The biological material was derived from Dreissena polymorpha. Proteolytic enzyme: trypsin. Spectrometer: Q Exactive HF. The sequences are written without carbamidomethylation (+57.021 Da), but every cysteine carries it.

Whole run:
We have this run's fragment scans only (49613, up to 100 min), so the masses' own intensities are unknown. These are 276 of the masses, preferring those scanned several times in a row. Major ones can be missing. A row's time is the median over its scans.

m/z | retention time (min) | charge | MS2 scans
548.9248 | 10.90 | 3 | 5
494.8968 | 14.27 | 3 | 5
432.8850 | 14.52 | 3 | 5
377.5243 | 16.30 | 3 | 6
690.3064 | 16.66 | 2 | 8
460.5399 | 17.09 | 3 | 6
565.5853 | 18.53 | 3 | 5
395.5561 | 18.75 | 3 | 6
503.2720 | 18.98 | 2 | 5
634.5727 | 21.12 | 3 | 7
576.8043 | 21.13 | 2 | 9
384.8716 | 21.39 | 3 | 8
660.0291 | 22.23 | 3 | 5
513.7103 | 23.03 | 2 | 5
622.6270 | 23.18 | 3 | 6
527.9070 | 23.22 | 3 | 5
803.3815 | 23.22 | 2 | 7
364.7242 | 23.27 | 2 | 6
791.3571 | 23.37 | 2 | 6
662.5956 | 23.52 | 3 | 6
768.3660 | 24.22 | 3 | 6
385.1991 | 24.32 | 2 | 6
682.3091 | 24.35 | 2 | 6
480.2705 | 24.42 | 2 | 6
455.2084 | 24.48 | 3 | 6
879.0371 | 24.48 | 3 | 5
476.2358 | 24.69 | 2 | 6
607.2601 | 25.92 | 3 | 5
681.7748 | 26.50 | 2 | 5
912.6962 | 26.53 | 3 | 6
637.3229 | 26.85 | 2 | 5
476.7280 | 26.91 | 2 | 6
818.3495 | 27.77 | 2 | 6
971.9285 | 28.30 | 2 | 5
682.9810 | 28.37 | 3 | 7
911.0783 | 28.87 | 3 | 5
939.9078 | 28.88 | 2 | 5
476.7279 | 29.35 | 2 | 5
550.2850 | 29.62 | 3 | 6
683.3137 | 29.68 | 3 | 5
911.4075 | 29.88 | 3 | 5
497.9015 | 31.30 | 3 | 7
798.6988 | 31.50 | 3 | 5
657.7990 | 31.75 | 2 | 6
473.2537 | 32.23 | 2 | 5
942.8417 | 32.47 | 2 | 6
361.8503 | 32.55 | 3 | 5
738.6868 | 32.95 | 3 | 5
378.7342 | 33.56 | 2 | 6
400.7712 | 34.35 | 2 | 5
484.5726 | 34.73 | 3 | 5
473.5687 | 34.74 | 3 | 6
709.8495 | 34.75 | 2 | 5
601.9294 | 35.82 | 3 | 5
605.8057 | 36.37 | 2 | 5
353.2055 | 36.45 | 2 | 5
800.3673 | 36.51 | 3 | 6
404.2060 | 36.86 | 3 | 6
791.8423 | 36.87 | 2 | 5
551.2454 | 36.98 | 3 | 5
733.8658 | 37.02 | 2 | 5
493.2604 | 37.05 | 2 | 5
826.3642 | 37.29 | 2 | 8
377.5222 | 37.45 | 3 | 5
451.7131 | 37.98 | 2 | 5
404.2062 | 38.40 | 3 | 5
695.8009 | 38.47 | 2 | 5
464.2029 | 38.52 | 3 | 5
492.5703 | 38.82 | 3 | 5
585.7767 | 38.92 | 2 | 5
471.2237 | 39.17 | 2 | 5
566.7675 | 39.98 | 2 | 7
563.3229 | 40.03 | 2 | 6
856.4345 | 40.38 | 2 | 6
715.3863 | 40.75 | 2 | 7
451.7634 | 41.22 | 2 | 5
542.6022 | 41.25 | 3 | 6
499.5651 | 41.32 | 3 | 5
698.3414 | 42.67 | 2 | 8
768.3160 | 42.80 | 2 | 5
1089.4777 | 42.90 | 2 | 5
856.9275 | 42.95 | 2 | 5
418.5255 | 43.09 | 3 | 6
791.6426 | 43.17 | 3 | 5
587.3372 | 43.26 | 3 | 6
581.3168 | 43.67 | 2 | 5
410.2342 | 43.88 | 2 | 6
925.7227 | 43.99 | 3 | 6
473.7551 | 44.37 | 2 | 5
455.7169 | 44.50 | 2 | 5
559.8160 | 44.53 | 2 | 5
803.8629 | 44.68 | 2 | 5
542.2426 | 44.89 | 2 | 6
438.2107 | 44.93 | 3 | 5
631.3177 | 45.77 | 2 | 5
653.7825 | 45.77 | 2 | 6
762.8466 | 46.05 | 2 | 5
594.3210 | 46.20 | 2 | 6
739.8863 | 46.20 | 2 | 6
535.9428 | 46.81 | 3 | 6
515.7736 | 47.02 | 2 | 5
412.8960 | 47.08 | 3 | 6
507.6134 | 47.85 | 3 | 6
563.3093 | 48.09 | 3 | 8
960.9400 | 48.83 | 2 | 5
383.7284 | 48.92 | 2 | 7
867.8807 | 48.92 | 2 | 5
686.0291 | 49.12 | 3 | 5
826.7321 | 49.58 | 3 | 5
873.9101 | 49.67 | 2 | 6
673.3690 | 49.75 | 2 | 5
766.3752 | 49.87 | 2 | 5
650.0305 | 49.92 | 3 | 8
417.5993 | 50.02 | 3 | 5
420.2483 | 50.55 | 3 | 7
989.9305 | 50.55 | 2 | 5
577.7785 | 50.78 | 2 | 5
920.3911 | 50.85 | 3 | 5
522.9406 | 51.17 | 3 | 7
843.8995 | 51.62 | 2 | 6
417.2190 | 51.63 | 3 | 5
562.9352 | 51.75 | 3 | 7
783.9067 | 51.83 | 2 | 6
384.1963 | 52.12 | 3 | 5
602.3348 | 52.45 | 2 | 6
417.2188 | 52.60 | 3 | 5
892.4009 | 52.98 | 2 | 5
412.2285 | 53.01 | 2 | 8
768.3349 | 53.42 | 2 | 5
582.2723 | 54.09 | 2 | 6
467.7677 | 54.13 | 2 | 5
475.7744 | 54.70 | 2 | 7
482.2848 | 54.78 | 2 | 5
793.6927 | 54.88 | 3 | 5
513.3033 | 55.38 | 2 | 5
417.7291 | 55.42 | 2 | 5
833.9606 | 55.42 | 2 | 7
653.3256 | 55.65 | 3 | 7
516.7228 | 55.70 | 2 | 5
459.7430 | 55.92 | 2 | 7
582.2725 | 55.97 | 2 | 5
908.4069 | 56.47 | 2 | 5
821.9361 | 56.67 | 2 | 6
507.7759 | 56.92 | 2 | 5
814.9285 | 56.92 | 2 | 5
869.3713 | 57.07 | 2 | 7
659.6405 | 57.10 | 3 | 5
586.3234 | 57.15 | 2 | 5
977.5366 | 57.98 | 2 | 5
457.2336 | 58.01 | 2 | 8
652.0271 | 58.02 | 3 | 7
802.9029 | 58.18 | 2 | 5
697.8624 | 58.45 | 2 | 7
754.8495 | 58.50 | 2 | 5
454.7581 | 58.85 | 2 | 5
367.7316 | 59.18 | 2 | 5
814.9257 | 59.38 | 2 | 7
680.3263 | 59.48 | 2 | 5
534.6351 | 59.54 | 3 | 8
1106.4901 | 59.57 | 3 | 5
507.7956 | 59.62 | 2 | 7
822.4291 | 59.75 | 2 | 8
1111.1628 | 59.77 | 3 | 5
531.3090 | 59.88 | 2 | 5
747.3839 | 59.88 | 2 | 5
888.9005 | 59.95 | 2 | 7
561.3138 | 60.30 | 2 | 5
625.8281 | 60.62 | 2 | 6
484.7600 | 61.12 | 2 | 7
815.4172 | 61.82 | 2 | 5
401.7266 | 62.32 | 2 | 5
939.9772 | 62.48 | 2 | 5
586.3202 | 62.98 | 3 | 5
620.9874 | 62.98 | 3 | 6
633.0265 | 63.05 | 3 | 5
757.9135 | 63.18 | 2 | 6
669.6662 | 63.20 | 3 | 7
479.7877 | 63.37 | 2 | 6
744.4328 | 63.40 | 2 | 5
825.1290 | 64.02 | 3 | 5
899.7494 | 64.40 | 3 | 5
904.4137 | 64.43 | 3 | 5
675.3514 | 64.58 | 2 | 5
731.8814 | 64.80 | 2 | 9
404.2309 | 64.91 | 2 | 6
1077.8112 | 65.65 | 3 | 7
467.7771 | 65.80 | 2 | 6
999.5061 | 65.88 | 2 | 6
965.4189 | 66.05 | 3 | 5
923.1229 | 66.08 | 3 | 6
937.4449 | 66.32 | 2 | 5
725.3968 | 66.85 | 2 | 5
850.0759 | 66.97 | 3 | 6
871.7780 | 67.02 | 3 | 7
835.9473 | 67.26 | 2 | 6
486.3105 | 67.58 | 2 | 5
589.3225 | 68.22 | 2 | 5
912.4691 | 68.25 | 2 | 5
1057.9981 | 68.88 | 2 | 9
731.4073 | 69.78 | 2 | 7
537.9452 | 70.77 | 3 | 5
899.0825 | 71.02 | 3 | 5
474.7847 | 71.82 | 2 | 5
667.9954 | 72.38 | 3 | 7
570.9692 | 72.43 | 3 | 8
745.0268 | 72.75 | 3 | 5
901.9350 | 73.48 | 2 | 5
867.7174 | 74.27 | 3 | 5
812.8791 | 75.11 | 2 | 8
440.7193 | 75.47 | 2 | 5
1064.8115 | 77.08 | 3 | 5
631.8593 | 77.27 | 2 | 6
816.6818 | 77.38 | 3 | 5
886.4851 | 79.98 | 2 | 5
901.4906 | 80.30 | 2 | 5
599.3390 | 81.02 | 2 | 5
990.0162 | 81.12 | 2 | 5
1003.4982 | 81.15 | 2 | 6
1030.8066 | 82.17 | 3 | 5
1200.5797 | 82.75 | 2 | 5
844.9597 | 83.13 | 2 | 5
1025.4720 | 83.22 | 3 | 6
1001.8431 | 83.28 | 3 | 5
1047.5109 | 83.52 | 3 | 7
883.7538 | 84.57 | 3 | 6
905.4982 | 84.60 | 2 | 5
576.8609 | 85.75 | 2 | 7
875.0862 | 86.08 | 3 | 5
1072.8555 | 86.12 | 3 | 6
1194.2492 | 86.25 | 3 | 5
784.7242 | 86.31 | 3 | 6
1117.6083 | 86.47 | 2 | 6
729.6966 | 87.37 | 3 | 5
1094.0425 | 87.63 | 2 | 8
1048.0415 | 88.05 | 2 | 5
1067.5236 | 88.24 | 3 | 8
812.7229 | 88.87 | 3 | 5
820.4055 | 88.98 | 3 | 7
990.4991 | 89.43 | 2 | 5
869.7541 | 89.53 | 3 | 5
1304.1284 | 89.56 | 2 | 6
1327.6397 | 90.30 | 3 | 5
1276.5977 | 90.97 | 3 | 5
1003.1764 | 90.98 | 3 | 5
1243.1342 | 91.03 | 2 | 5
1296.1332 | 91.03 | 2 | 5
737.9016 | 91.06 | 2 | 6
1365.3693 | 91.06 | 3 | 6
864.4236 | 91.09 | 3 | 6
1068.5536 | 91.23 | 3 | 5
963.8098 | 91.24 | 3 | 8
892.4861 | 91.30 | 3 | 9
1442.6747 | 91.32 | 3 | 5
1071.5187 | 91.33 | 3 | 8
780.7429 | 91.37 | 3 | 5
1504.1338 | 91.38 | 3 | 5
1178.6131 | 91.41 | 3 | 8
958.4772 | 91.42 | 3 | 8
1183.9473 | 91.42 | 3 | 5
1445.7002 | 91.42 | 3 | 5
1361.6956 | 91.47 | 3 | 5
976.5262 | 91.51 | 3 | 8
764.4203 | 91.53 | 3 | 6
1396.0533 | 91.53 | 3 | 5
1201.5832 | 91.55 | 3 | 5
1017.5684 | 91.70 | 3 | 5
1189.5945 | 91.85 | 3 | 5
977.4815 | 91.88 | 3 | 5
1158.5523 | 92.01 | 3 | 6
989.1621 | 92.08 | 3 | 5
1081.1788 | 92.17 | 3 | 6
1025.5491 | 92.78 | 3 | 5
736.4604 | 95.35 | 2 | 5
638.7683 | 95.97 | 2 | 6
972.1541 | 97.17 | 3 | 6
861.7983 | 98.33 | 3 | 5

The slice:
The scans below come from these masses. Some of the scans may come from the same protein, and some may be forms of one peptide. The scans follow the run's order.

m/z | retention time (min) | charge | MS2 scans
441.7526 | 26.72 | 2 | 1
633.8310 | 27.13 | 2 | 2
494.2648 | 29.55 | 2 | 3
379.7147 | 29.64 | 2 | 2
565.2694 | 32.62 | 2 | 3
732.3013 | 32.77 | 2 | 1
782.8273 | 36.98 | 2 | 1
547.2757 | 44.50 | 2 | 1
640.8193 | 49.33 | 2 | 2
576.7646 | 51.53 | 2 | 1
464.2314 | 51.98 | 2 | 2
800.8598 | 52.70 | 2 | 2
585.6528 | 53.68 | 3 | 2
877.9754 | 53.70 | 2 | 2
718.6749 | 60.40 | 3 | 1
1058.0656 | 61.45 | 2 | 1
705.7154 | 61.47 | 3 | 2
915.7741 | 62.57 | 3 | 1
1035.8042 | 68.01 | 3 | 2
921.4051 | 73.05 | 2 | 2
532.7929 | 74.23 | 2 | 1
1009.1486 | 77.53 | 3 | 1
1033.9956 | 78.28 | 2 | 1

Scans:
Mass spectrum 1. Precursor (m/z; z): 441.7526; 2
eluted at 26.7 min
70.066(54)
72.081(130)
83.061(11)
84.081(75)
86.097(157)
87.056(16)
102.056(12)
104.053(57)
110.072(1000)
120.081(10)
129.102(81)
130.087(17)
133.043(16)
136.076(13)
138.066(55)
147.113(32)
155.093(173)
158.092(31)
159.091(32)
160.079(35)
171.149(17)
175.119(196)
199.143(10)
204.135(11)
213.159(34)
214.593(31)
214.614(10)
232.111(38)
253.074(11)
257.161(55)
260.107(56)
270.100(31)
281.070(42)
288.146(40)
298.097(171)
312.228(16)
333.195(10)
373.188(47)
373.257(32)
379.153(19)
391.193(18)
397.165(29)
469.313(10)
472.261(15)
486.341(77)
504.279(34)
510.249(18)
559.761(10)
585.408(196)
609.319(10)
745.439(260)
Suggested sequence: HCVLVVR [near certain]
What each peak is:
110.072,imm H
745.439,y6
175.119,y1
585.408,y5
298.097,b2
86.097,imm L/I
72.081,imm V
486.341,y4
260.107,int. CV
257.161,y2-NH3
373.188,int. CVL
232.111,int. CV-CO
213.159,int. VL
373.257,y3
158.092,y1-NH3
270.100,a2
397.165,b3
379.153,b3-H2O
510.249,b4
171.149,int. VV-CO
312.228,int. VLV
133.043,imm C(cam)
472.261,int. CVLV
609.319,b5
469.313,y4-NH3
199.143,int. VV

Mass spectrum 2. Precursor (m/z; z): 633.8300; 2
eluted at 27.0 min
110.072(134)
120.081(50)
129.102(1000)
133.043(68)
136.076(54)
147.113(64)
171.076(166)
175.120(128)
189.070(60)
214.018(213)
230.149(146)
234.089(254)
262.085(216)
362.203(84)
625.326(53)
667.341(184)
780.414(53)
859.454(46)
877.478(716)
Suggested sequence: CTKPITGFGGTK [near certain]
What each peak is:
129.102,y1-H2O
877.478,y9
234.089,a2
262.085,b2
667.341,y7
230.149,y2-H2O
362.203,y4
133.043,a1
147.113,y1
120.081,imm F

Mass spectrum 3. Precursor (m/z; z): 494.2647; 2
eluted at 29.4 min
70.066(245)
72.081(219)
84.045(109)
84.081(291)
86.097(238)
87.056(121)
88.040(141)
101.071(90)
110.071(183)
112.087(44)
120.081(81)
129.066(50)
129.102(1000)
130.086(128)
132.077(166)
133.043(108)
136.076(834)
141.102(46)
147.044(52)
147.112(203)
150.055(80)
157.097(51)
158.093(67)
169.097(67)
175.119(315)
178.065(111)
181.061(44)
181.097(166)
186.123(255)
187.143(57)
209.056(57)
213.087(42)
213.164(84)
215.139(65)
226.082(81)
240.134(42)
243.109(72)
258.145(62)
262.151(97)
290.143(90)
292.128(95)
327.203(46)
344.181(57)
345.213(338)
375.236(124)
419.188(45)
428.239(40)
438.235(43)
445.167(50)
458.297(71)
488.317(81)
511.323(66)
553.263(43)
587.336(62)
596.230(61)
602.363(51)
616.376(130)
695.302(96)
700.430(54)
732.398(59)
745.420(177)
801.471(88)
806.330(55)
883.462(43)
Suggested sequence: NQEQILSR [very likely]
What each peak is:
175.119,y1
86.097,imm L/I
745.420,y6
616.376,y5
375.236,y3
87.056,a1
84.045,imm E-H2O
262.151,y2
101.071,imm Q
226.082,b2-NH3
488.317,y4
243.109,b2
158.093,y1-NH3
112.087,imm R-NH3
428.239,y7-H2O²⁺
Probably mixed in: GKTIELPTK [z=2] - y1 147.112, b2 186.123, y3 345.213, y4 458.297, y5 587.336, y7 801.471

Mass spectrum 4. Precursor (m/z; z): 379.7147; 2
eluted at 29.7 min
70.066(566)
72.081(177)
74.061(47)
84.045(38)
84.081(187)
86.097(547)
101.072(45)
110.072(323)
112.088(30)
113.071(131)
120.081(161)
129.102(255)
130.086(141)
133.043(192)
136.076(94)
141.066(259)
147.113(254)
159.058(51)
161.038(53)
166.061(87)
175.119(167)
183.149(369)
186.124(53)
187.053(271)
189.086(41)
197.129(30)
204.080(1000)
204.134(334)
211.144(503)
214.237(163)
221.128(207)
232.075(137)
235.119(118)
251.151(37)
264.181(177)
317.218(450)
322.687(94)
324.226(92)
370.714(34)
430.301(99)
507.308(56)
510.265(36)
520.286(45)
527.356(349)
Suggested sequence: CAPIIGK [near certain]
What each peak is:
204.080,a2
70.066,imm P
86.097,imm L/I
211.144,int. PI
317.218,y3
183.149,int. PI-CO
527.356,y5
204.134,y2
129.102,y1-H2O
147.113,y1
133.043,a1
84.081,imm K-NH3
264.181,y5²⁺
130.086,y1-NH3
232.075,b2
430.301,y4
324.226,int. PII
186.124,y2-H2O
370.714,prec-H2O²⁺

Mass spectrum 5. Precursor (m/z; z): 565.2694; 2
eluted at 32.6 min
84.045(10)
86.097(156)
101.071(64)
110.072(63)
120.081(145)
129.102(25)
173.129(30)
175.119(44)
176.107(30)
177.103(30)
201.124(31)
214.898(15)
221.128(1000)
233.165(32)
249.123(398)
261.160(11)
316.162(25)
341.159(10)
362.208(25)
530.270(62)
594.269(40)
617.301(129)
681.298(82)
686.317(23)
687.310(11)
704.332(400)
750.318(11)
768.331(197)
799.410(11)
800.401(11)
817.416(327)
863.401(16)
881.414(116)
Suggested sequence: TFLSSGNTM[Oxidation]R [near certain]
What each peak is:
221.128,a2
704.332,y7-CH4SO
249.123,b2
817.416,y8-CH4SO
768.331,y7
86.097,imm L/I
120.081,imm F
617.301,y6-CH4SO
881.414,y8
681.298,y6
530.270,y5-CH4SO
175.119,y1
594.269,y5
233.165,int. FL-CO
201.124,int. LS
173.129,int. LS-CO
362.208,b3
863.401,y8-H2O
261.160,int. FL
750.318,y7-H2O

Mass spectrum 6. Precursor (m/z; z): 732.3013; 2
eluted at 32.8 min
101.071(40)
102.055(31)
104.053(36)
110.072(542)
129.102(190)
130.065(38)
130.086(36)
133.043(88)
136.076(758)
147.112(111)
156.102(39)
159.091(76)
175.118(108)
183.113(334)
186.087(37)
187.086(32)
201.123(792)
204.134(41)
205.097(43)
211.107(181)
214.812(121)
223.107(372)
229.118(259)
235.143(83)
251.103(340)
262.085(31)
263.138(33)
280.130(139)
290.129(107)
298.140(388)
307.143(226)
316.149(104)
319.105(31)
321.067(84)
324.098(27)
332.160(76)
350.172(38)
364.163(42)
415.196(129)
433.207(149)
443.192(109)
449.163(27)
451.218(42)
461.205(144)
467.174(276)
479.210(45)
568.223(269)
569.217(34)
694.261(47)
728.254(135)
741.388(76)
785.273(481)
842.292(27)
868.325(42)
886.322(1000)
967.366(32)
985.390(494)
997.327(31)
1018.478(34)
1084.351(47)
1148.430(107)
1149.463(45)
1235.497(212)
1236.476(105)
Suggested sequence: EVSYVTSCACCK [near certain]
What each peak is:
886.322,y7
201.123,a2
136.076,imm Y
985.390,y8
785.273,y6
298.140,b3-H2O
223.107,int. SY-CO
251.103,int. SY
467.174,y3
229.118,b2
307.143,y2
129.102,y1-H2O
211.107,b2-H2O
461.205,b4-H2O
147.112,y1
316.149,b3
133.043,imm C(cam)
321.067,int. CC
235.143,int. YV-CO
332.160,int. VSY-H2O
479.210,b4
451.218,a4
350.172,int. VSY
130.086,y1-NH3
263.138,int. YV
102.055,a1
319.105,int. SCA
449.163,y3-H2O

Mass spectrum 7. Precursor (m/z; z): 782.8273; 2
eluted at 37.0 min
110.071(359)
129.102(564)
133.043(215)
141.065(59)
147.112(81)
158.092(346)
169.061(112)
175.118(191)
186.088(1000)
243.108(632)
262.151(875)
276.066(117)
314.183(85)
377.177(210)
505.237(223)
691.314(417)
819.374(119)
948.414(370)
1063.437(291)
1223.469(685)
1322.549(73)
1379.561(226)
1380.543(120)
Suggested sequence: NAGVCDEQWQDSR [near certain]
What each peak is:
186.088,b2
262.151,y2
1223.469,y9
243.108,b3
691.314,y5
948.414,y7
158.092,a2
1063.437,y8
1379.561,y11
505.237,y4
133.043,imm C(cam)
377.177,y3
175.118,y1
819.374,y6
276.066,int. CD
169.061,b2-NH3
1322.549,y10

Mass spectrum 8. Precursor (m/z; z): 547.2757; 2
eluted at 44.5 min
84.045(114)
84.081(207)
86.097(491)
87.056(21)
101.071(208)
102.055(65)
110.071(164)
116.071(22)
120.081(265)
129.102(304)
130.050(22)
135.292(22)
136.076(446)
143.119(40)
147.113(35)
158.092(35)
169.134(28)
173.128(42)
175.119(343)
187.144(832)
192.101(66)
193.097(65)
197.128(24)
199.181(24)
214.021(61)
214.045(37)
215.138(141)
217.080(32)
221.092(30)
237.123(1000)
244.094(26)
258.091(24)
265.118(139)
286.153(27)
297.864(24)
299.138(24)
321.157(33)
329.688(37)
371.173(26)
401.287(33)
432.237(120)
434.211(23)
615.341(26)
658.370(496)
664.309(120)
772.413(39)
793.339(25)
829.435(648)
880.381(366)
Suggested sequence: TYGNPCLLR [near certain]
What each peak is:
237.123,a2
829.435,y7
658.370,y5
86.097,imm L/I
136.076,imm Y
175.119,y1
265.118,b2
193.097,int. YG-CO
772.413,y6
329.688,y5²⁺
158.092,y1-NH3
401.287,y3
221.092,int. YG
371.173,int. PCL
258.091,int. PC
87.056,imm N

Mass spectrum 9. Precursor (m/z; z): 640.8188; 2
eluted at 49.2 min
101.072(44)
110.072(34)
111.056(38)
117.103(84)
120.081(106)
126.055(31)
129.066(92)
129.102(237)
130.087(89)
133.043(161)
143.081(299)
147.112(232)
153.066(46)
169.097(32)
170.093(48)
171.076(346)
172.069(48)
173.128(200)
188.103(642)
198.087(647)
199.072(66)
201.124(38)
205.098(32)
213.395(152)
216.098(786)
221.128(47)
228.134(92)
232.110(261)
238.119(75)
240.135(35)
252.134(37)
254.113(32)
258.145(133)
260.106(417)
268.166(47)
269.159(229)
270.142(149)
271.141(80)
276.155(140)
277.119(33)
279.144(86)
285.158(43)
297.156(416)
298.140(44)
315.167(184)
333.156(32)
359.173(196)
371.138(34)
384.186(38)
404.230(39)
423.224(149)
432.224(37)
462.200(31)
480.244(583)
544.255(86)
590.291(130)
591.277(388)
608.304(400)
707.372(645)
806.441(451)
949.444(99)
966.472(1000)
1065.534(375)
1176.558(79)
Suggested sequence: NTVCVVQGFEK [near certain]
What each peak is:
966.472,y8
216.098,b2
198.087,b2-H2O
707.372,y6
188.103,a2
480.244,y4
806.441,y7
260.106,int. VC
297.156,b3-H2O
608.304,y5
591.277,y5-NH3
1065.534,y9
232.110,int. VC-CO
129.102,y1-H2O
147.112,y1
173.128,int. TV-CO
359.173,int. VCV
315.167,b3
133.043,imm C(cam)
423.224,y3
276.155,y2
258.145,y2-H2O
590.291,y5-H2O
120.081,imm F
949.444,y8-NH3
228.134,int. VQ
130.087,y1-NH3
199.072,b2-NH3
298.140,b3-NH3
101.072,imm Q
285.158,int. VQG
201.124,int. TV
432.224,int. VQGF
277.119,int. FE
205.098,int. GF
333.156,int. QGF
462.200,int. QGFE

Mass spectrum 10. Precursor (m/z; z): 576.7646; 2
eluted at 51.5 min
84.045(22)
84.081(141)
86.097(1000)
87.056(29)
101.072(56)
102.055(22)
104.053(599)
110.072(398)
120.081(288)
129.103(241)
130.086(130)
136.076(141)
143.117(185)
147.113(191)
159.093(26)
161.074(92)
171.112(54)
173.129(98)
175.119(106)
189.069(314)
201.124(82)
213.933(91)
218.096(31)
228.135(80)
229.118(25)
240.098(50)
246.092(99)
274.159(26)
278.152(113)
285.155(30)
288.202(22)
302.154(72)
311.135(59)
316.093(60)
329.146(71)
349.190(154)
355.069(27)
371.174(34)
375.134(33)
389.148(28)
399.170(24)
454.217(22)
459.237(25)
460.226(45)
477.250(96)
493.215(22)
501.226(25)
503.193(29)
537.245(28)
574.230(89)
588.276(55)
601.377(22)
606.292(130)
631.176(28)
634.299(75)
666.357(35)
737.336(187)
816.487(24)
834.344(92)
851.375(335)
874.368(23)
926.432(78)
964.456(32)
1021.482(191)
Suggested sequence: MGINMEQAMK [near certain]
What each peak is:
86.097,imm L/I
104.053,imm M
851.375,y7
189.069,b2
129.103,y1-H2O
1021.482,y9
147.113,y1
737.336,y6
143.117,int. GI-CO
349.190,y3
84.081,imm K-NH3
130.086,y1-NH3
606.292,y5
278.152,y2
246.092,int. NM
477.250,y4
161.074,a2
834.344,y7-NH3
228.135,int. IN
302.154,b3
329.146,int. EQA
311.135,int. EQA-H2O
101.072,imm Q
588.276,y5-H2O
171.112,int. GI
460.226,y4-NH3
375.134,int. NME
964.456,y8
218.096,int. NM-CO
285.155,int. GIN
503.193,int. NMEQ
87.056,imm N
389.148,int. MEQ
274.159,a3
459.237,y4-H2O
399.170,b4-NH3
102.055,imm E
84.045,imm E-H2O

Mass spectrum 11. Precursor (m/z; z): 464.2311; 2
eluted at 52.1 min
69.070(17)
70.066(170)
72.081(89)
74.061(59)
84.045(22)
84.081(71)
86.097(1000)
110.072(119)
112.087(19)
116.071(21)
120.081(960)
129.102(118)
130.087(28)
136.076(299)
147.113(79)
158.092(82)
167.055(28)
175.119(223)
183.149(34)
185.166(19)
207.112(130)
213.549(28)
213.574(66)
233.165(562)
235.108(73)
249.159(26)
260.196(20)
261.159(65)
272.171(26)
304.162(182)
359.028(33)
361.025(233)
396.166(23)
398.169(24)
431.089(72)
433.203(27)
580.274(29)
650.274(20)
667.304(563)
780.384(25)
Suggested sequence: FISFEER [very likely]
What each peak is:
86.097,imm L/I
120.081,imm F
667.304,y5
233.165,a2
175.119,y1
304.162,y2
207.112,int. SF-CO
158.092,y1-NH3
235.108,int. SF
261.159,b2
580.274,y4
433.203,y3
780.384,y6
84.045,imm E-H2O
650.274,y5-NH3
112.087,imm R-NH3

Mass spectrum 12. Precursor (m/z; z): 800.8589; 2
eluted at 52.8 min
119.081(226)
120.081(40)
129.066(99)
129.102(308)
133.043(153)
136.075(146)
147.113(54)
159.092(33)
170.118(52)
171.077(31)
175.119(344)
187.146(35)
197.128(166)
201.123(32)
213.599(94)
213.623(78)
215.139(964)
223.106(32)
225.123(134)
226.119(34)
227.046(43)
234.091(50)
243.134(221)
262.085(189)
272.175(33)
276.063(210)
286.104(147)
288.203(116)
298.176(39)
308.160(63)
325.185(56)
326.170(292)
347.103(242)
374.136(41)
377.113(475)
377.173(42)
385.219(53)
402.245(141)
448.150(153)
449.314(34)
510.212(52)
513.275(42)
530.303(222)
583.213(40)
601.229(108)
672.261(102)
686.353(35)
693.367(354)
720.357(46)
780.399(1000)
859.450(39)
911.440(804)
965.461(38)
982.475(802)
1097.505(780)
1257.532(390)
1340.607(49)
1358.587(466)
Suggested sequence: EITCDAMSYQNIR [near certain]
What each peak is:
780.399,y6
215.139,a2
911.440,y7
982.475,y8
1097.505,y9
377.113,int. TCD
1358.587,y11
1257.532,y10
693.367,y5
175.119,y1
326.170,b3-H2O
347.103,int. CDA
530.303,y4
243.134,b2
276.063,int. CD
262.085,int. TC
133.043,imm C(cam)
448.150,int. TCDA
136.075,imm Y
402.245,y3
225.123,b2-H2O
288.203,y2
601.229,b5-H2O
672.261,b6-H2O
385.219,y3-NH3
234.091,int. TC-CO
513.275,y4-NH3

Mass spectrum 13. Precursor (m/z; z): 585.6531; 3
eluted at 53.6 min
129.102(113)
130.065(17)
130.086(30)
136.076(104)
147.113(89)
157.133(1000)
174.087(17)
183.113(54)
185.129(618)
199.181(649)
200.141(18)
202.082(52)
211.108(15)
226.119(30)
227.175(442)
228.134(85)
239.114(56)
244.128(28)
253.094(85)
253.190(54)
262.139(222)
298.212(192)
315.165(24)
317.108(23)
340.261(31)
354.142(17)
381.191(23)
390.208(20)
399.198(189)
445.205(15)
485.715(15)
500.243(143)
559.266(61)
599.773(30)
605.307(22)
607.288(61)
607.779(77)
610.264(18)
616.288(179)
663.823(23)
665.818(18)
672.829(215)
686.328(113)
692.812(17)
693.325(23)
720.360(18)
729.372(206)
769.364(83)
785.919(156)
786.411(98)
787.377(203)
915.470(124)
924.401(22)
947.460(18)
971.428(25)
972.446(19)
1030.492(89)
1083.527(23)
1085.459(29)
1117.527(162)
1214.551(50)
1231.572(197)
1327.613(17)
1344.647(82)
Suggested sequence: ALLLLNSDKTWTHDK [likely]
What each peak is:
157.133,a2
199.181,int. LL-CO
185.129,b2
227.175,int. LL
262.139,y2
672.829,y11²⁺
729.372,y12²⁺
787.377,y6
1231.572,y10
298.212,b3
399.198,y3
616.288,y10²⁺
1117.527,y9
785.919,y13²⁺
500.243,y4
915.470,y7
686.328,y5
129.102,y1-H2O
147.113,y1
1030.492,y8
253.094,int. HD
228.134,int. LN
769.364,y6-H2O
1344.647,y11
607.779,y10-NH3²⁺
607.288,y10-H2O²⁺
559.266,y9²⁺
239.114,int. TH
202.082,int. NS
1214.551,y10-NH3
340.261,int. LLL
130.086,y1-NH3
244.128,y2-H2O
315.165,int. LNS
663.823,y11-H2O²⁺
317.108,int. NSD
381.191,y3-H2O
720.360,y12-H2O²⁺
200.141,int. LN-CO
1327.613,y11-NH3
354.142,int. THD
174.087,int. NS-CO
445.205,int. NSDK

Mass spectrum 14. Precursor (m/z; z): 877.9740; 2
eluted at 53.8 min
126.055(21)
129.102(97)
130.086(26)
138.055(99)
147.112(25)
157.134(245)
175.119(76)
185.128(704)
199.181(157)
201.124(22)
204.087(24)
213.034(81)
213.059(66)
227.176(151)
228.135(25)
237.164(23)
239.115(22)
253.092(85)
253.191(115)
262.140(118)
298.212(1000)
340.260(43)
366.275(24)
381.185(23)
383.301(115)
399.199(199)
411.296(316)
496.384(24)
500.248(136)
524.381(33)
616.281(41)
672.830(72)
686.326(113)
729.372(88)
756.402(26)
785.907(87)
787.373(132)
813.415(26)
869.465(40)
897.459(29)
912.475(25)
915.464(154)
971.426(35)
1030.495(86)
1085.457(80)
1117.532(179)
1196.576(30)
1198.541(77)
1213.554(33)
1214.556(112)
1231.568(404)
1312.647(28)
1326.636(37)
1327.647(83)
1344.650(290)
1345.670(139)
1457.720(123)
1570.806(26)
Suggested sequence: ALLLLNSDKTWTHDK [likely]
What each peak is:
298.212,b3
185.128,b2
1231.568,y10
411.296,b4
1344.650,y11
157.134,a2
399.199,y3
1117.532,y9
199.181,int. LL-CO
915.464,y7
227.176,int. LL
500.248,y4
787.373,y6
262.140,y2
383.301,a4
686.326,y5
129.102,y1-H2O
729.372,y12²⁺
785.907,y13²⁺
1030.495,y8
253.092,int. HD
672.830,y11²⁺
340.260,int. LLL
869.465,prec-NH3²⁺
1326.636,y11-H2O
1213.554,y10-H2O
524.381,b5
897.459,y7-H2O
130.086,y1-NH3
1570.806,y13
228.135,int. LN
147.112,y1
496.384,a5
381.185,y3-H2O
239.115,int. TH

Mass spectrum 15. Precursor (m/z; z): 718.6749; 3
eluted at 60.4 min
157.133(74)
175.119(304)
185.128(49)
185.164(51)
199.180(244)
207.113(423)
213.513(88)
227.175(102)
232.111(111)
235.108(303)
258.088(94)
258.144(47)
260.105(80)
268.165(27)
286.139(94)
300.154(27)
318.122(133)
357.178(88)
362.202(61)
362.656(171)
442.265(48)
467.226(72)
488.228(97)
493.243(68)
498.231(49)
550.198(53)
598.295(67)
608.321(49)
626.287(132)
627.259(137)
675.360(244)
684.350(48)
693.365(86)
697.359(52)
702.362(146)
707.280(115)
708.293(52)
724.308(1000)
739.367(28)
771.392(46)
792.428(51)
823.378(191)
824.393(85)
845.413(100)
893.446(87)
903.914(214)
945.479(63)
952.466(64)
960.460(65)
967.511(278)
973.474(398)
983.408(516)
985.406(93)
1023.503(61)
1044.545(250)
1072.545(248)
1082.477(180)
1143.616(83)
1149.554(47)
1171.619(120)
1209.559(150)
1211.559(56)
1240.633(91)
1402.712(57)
Suggested sequence: SFIPRDEQVVCVPCYER [near certain]
What each peak is:
724.308,y5
983.408,y7
207.113,a2
973.474,b8
175.119,y1
235.108,b2
1044.545,a9
1072.545,b9
903.914,y14²⁺
823.378,y6
1082.477,y8
362.656,y5²⁺
627.259,y4
626.287,int. PRDEQ
1171.619,b10
707.280,y5-NH3
232.111,int. VC-CO
845.413,b7
357.178,int. EQV
1143.616,a10
260.105,int. VC
467.226,y3
960.460,y15²⁺
945.479,a8
550.198,int. PCYE
498.231,int. PRDE
Probably mixed in: LIADACVSIMSQK [z=2] - b2 227.175, y3 362.202, y4 493.243, y6 693.365, y7 792.428, y8 952.466, y9 1023.503, y11 1209.559

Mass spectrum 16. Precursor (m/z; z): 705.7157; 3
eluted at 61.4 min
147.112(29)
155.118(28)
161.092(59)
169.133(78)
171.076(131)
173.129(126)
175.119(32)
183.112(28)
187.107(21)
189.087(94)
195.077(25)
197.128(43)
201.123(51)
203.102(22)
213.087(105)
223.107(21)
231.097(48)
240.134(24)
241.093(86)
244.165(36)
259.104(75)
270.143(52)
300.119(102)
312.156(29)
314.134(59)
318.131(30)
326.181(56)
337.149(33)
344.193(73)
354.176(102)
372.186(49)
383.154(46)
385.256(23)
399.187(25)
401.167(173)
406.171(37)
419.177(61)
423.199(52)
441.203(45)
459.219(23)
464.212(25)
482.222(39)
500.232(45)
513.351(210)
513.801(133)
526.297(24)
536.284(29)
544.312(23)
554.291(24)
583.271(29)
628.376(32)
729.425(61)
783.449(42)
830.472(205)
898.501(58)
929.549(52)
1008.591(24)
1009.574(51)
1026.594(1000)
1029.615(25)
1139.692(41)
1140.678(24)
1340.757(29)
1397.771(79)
Suggested sequence: STETVSIGGGSIPVTTDLRPK [near certain]
What each peak is:
1026.594,y9
513.351,y4
830.472,y7
401.167,b4-H2O
513.801,y9²⁺
171.076,b2-H2O
173.129,int. TV-CO
213.087,int. TE-H2O
300.119,b3-H2O
189.087,b2
1397.771,y14
169.133,int. PV-CO
259.104,int. GGGS
419.177,b4
729.425,y6
161.092,a2
929.549,y8
201.123,int. TV
1009.574,y9-NH3
231.097,int. TE
500.232,b5-H2O
197.128,int. PV
244.165,y2
628.376,y5
318.131,b3
1340.757,y13
147.112,y1
183.112,int. TV-H2O
1008.591,y9-H2O
203.102,int. TT
187.107,int. VS

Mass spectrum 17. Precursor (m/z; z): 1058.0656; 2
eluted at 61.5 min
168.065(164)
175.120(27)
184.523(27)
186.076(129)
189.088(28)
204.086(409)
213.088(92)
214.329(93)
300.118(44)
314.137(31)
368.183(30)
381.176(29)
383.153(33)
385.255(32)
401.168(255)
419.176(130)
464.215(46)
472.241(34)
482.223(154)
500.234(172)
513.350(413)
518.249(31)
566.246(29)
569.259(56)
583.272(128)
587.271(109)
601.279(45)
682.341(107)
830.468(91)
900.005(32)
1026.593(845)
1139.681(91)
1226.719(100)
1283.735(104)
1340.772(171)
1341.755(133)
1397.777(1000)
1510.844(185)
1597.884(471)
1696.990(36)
Same neutral mass as scan 16, in a different charge state and at about the same time. Shared peaks include scan 16's b2, b4, y4, y7, y9, y13 and y14.
Suggested sequence: STETVSIGGGSIPVTTDLRPK [near certain]
What each peak is:
1397.777,y14
1026.593,y9
1597.884,y16
513.350,y4
401.168,b4-H2O
1510.844,y15
500.234,b5-H2O
1340.772,y13
419.176,b4
587.271,b6-H2O
1283.735,y12
1226.719,y11
830.468,y7
1139.681,y10
300.118,b3-H2O
1696.990,y17
518.249,b5
189.088,b2

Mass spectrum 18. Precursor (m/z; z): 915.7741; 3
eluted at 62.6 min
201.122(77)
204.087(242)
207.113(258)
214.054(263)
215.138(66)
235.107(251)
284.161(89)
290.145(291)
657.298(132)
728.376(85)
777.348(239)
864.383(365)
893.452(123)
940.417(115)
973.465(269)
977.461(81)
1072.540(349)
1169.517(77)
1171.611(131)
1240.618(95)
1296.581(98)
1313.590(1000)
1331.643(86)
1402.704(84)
Suggested sequence: SFIPRDEQVVCVPCYERDFAQK picked at isotope +2 [very likely]
What each peak is:
1313.590,y10
1072.540,b9
973.465,b8
207.113,a2
235.107,b2
657.298,y10²⁺
1171.611,b10
893.452,y7
1296.581,y10-NH3
1331.643,b11

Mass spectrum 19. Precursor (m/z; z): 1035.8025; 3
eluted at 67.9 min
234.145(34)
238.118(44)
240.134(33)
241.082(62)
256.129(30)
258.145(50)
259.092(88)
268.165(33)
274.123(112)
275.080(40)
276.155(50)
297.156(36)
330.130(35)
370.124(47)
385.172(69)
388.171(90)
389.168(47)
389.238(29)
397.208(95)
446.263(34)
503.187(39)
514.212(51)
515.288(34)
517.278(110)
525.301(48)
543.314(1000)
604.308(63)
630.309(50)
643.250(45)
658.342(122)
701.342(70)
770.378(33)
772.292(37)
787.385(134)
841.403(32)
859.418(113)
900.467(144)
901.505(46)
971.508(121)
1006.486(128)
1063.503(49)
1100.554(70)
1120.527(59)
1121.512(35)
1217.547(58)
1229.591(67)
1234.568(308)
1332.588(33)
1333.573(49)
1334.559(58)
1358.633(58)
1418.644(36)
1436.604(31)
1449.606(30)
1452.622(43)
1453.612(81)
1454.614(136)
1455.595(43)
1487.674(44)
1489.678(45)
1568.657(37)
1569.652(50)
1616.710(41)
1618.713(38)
Suggested sequence: KGESIDASAFGGNPSAEEEEEALEDPGLEK [near certain]
What each peak is:
543.314,y5
1234.568,b13
900.467,y8
787.385,y7
1006.486,b10
658.342,y6
971.508,y9
859.418,b9
397.208,int. PGLE
259.092,int. EE
701.342,b7
1100.554,y10
385.172,b4-NH3
1229.591,y11
241.082,int. EE-H2O
1120.527,b12
1358.633,y12
1217.547,b13-NH3
514.212,int. PSAEE
630.309,b6
276.155,y2
258.145,b5²⁺
1063.503,b11
525.301,y5-H2O
1489.678,b16
1487.674,y13
238.118,int. PSA-H2O
1616.710,y14
1618.713,b17
297.156,b3-H2O
1418.644,b15
330.130,int. AEE
446.263,y4
515.288,b5
770.378,b8-H2O
268.165,int. PGL
841.403,b9-H2O
256.129,int. PSA
389.238,y3

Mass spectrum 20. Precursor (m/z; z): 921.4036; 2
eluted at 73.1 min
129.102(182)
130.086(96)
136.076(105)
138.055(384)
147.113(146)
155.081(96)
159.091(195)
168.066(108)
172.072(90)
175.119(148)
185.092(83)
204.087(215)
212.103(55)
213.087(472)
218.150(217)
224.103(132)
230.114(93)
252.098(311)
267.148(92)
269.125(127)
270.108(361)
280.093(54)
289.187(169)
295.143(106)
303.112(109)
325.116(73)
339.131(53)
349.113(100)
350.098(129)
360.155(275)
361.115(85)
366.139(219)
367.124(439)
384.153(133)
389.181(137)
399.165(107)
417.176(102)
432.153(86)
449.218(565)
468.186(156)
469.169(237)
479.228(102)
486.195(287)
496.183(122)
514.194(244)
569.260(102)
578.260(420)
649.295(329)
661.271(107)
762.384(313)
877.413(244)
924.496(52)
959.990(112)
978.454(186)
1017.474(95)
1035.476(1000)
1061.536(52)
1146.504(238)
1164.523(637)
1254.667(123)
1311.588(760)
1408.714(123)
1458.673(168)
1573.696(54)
Suggested sequence: NGPDFFEGTDLAECAAK [near certain]
What each peak is:
1035.476,y10
1311.588,y12
1164.523,y11
449.218,y4
213.087,int. PD
367.124,b4-NH3
578.260,y5
270.108,int. GPD
649.295,y6
762.384,y7
252.098,b3-NH3
360.155,int. PDF
514.194,b5-NH3
877.413,y8
1146.504,y11-H2O
366.139,b4-H2O
218.150,y2
978.454,y9
129.102,y1-H2O
289.187,y3
1458.673,y13
147.113,y1
384.153,b4
269.125,b3
303.112,int. CAA
295.143,int. FF
417.176,int. GPDF
130.086,y1-NH3
155.081,int. GP
1017.474,y10-H2O
267.148,int. FF-CO
172.072,b2
432.153,int. AECA
361.115,int. AEC
185.092,int. PD-CO
1573.696,y14

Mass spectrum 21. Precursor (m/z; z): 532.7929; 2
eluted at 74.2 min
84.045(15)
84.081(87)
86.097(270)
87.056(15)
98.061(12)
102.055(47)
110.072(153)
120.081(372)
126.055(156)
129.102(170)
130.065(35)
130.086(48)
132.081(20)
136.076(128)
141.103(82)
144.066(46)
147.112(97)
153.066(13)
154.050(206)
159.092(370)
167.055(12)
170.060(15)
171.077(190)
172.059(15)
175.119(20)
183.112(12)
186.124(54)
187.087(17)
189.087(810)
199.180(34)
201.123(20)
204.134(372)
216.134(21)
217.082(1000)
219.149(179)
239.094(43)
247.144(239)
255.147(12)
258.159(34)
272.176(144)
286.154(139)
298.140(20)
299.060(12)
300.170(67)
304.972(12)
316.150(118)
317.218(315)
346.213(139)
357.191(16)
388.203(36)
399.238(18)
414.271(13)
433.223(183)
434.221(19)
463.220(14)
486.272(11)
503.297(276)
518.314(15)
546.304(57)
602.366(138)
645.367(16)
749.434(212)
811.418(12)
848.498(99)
Suggested sequence: SEVFVWIGK [very likely]
What each peak is:
217.082,b2
189.087,a2
204.134,y2
120.081,imm F
159.092,imm W
317.218,y3
503.297,y4
86.097,imm L/I
247.144,int. VF
749.434,y6
433.223,int. FVW
219.149,int. VF-CO
129.102,y1-H2O
272.176,int. WI-CO
346.213,int. VFV
286.154,int. VW
602.366,y5
316.150,b3
848.498,y7
147.112,y1
84.081,imm K-NH3
300.170,int. WI
546.304,int. FVWI
186.124,y2-H2O
130.086,y1-NH3
102.055,imm E
258.159,int. VW-CO
298.140,b3-H2O
399.238,int. VWI
357.191,int. WIG
84.045,imm E-H2O
463.220,b4
486.272,y4-NH3

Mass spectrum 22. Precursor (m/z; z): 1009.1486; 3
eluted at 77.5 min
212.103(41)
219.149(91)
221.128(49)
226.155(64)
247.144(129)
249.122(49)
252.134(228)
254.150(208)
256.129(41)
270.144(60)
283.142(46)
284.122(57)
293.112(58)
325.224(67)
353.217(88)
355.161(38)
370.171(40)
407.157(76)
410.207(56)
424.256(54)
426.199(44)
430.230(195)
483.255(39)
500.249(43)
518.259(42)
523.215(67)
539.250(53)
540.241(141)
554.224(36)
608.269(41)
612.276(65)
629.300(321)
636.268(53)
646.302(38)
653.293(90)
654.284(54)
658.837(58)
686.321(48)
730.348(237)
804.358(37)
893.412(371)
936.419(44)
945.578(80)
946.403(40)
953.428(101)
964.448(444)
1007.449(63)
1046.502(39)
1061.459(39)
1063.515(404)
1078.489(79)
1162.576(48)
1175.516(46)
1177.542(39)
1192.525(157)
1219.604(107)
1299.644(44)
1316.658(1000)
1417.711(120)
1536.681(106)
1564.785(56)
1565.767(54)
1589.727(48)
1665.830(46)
Suggested sequence: VFYENPADAANPATFTPGVVAYTPNNER [near certain]
What each peak is:
1316.658,y12
964.448,y8
1063.515,y9
893.412,y7
629.300,y5
730.348,y6
252.134,int. PAT-H2O
254.150,int. PGV
1192.525,b11
540.241,int. PADAAN
247.144,b2
1417.711,y13
1219.604,y11
219.149,a2
653.293,b5
353.217,int. PGVV
1078.489,b10
407.157,int. YEN
612.276,y5-NH3
1007.449,b9
270.144,int. PAT
658.837,y12²⁺
293.112,int. YE
284.122,int. PAD
1564.785,y14
410.207,b3
424.256,int. PGVVA
539.250,b4
636.268,b5-NH3
249.122,int. TF
221.128,int. TF-CO
1162.576,y10
1665.830,y15
283.142,int. NPA
426.199,int. PADAA
1299.644,y12-NH3
518.259,int. PATFT
212.103,int. NP
256.129,int. TPG
1061.459,b10-NH3
355.161,int. PADA
804.358,b7-NH3
554.224,int. FYEN
Probably mixed in: IPGTNPFDMEASITDPEGK [z=2] - y4 430.230, b5 483.255, y6 646.302, y10 1046.502, y11 1177.542, y14 1536.681

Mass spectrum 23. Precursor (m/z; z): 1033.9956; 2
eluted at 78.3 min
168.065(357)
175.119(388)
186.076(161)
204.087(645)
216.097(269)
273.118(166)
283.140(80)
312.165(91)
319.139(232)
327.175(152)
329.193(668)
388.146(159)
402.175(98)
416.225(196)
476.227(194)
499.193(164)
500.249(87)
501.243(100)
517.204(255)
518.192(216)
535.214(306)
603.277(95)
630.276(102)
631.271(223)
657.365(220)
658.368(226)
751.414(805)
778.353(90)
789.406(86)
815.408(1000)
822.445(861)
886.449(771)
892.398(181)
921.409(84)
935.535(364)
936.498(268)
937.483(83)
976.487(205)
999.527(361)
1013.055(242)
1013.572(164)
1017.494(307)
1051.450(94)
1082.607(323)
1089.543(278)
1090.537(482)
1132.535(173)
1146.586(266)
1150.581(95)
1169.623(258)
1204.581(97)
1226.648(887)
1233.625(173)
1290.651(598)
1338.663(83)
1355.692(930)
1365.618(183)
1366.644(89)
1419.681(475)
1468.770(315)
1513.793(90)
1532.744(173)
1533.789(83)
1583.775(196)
Suggested sequence: FGNTDIEGSFIAPELM[Oxidation]PGR [near certain]
What each peak is:
815.408,y7
1355.692,y13-CH4SO
1226.648,y12-CH4SO
822.445,y8-CH4SO
751.414,y7-CH4SO
886.449,y8
329.193,y3
1290.651,y12
1419.681,y13
175.119,y1
935.535,y9-CH4SO
999.527,y9
1468.770,y14-CH4SO
535.214,b5
1146.586,y10
1169.623,y11-CH4SO
517.204,b5-H2O
319.139,b3
631.271,b6-NH3
518.192,b5-NH3
476.227,y4
1233.625,y11
273.118,int. GNT
388.146,int. GNTD
402.175,b4-H2O
312.165,y3-NH3

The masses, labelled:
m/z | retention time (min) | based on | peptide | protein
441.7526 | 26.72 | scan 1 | HCVLVVR | Uncharacterized protein (A0A9D4NGC9)
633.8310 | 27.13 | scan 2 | CTKPITGFGGTK | Uncharacterized protein (A0A9D4HQ08)
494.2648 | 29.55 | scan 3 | NQEQILSR | Uncharacterized protein (A0A9D4R0W2)
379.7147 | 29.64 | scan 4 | CAPIIGK | TCTP domain-containing protein (A0A9D4G983)
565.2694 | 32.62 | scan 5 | TFLSSGNTM[Oxidation]R | Uncharacterized protein (A0A9D4NGC9)
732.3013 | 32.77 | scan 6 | EVSYVTSCACCK | Carboxypeptidase regulatory-like domain-containing protein (A0A9D4MSY7)
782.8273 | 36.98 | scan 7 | NAGVCDEQWQDSR | Neurexin (A0A9D4CVD1)
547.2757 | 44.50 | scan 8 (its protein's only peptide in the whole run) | TYGNPCLLR | Kazal-like domain-containing protein (A0A9D4MEX0) (rests on one peptide)
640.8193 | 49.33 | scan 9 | NTVCVVQGFEK | Uncharacterized protein (A0A9D4NGC9)
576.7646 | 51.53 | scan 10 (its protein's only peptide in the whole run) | MGINMEQAMK | Uncharacterized protein (A0A9D3YSR7) (rests on one peptide)
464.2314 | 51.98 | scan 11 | FISFEER | Uncharacterized protein (A0A9D4HQ08)
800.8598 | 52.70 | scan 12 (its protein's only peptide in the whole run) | EITCDAMSYQNIR | Uncharacterized protein (A0A9D4FLF5) (rests on one peptide)
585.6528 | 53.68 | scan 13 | ALLLLNSDKTWTHDK (uncertain) | -
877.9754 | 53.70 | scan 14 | ALLLLNSDKTWTHDK (uncertain) | -
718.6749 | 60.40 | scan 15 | SFIPRDEQVVCVPCYER | Uncharacterized protein (A0A9D4HQ08)
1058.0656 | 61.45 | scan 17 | STETVSIGGGSIPVTTDLRPK | Carboxypeptidase regulatory-like domain-containing protein (A0A9D4MSY7)
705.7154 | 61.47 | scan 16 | STETVSIGGGSIPVTTDLRPK | Carboxypeptidase regulatory-like domain-containing protein (A0A9D4MSY7)
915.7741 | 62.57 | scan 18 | SFIPRDEQVVCVPCYERDFAQK picked at isotope +2 | Uncharacterized protein (A0A9D4HQ08)
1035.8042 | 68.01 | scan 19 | KGESIDASAFGGNPSAEEEEEALEDPGLEK | TCTP domain-containing protein (A0A9D4G983)
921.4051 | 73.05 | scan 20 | NGPDFFEGTDLAECAAK | Carboxypeptidase regulatory-like domain-containing protein (A0A9D4MSY7)
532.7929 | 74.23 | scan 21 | SEVFVWIGK | -
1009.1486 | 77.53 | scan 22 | VFYENPADAANPATFTPGVVAYTPNNER | Carboxypeptidase regulatory-like domain-containing protein (A0A9D4MSY7)
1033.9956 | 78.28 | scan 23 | FGNTDIEGSFIAPELM[Oxidation]PGR | Carboxypeptidase regulatory-like domain-containing protein (A0A9D4MSY7)

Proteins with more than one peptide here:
- Scans 1, 5 and 9: 3 peptides of Uncharacterized protein (DPMN_016832, A0A9D4NGC9). These scans cover residues 249-255, 309-318 and 353-363 of its 605 residues.
- Scans 2, 11, 15 and 18: 4 peptides of Uncharacterized protein (DPMN_053199, A0A9D4HQ08). These scans cover residues 394-415 and 478-496 of its 532 residues.
- Scans 4 and 19: 2 peptides of TCTP domain-containing protein (DPMN_139283, A0A9D4G983). These scans cover residues 39-68 and 153-159 of its 181 residues.
- Scans 6, 16, 17, 20, 22 and 23: 5 peptides of Carboxypeptidase regulatory-like domain-containing protein (DPMN_005284, A0A9D4MSY7). These scans cover residues 164-175, 429-456, 496-516 and 706-741 of its 764 residues.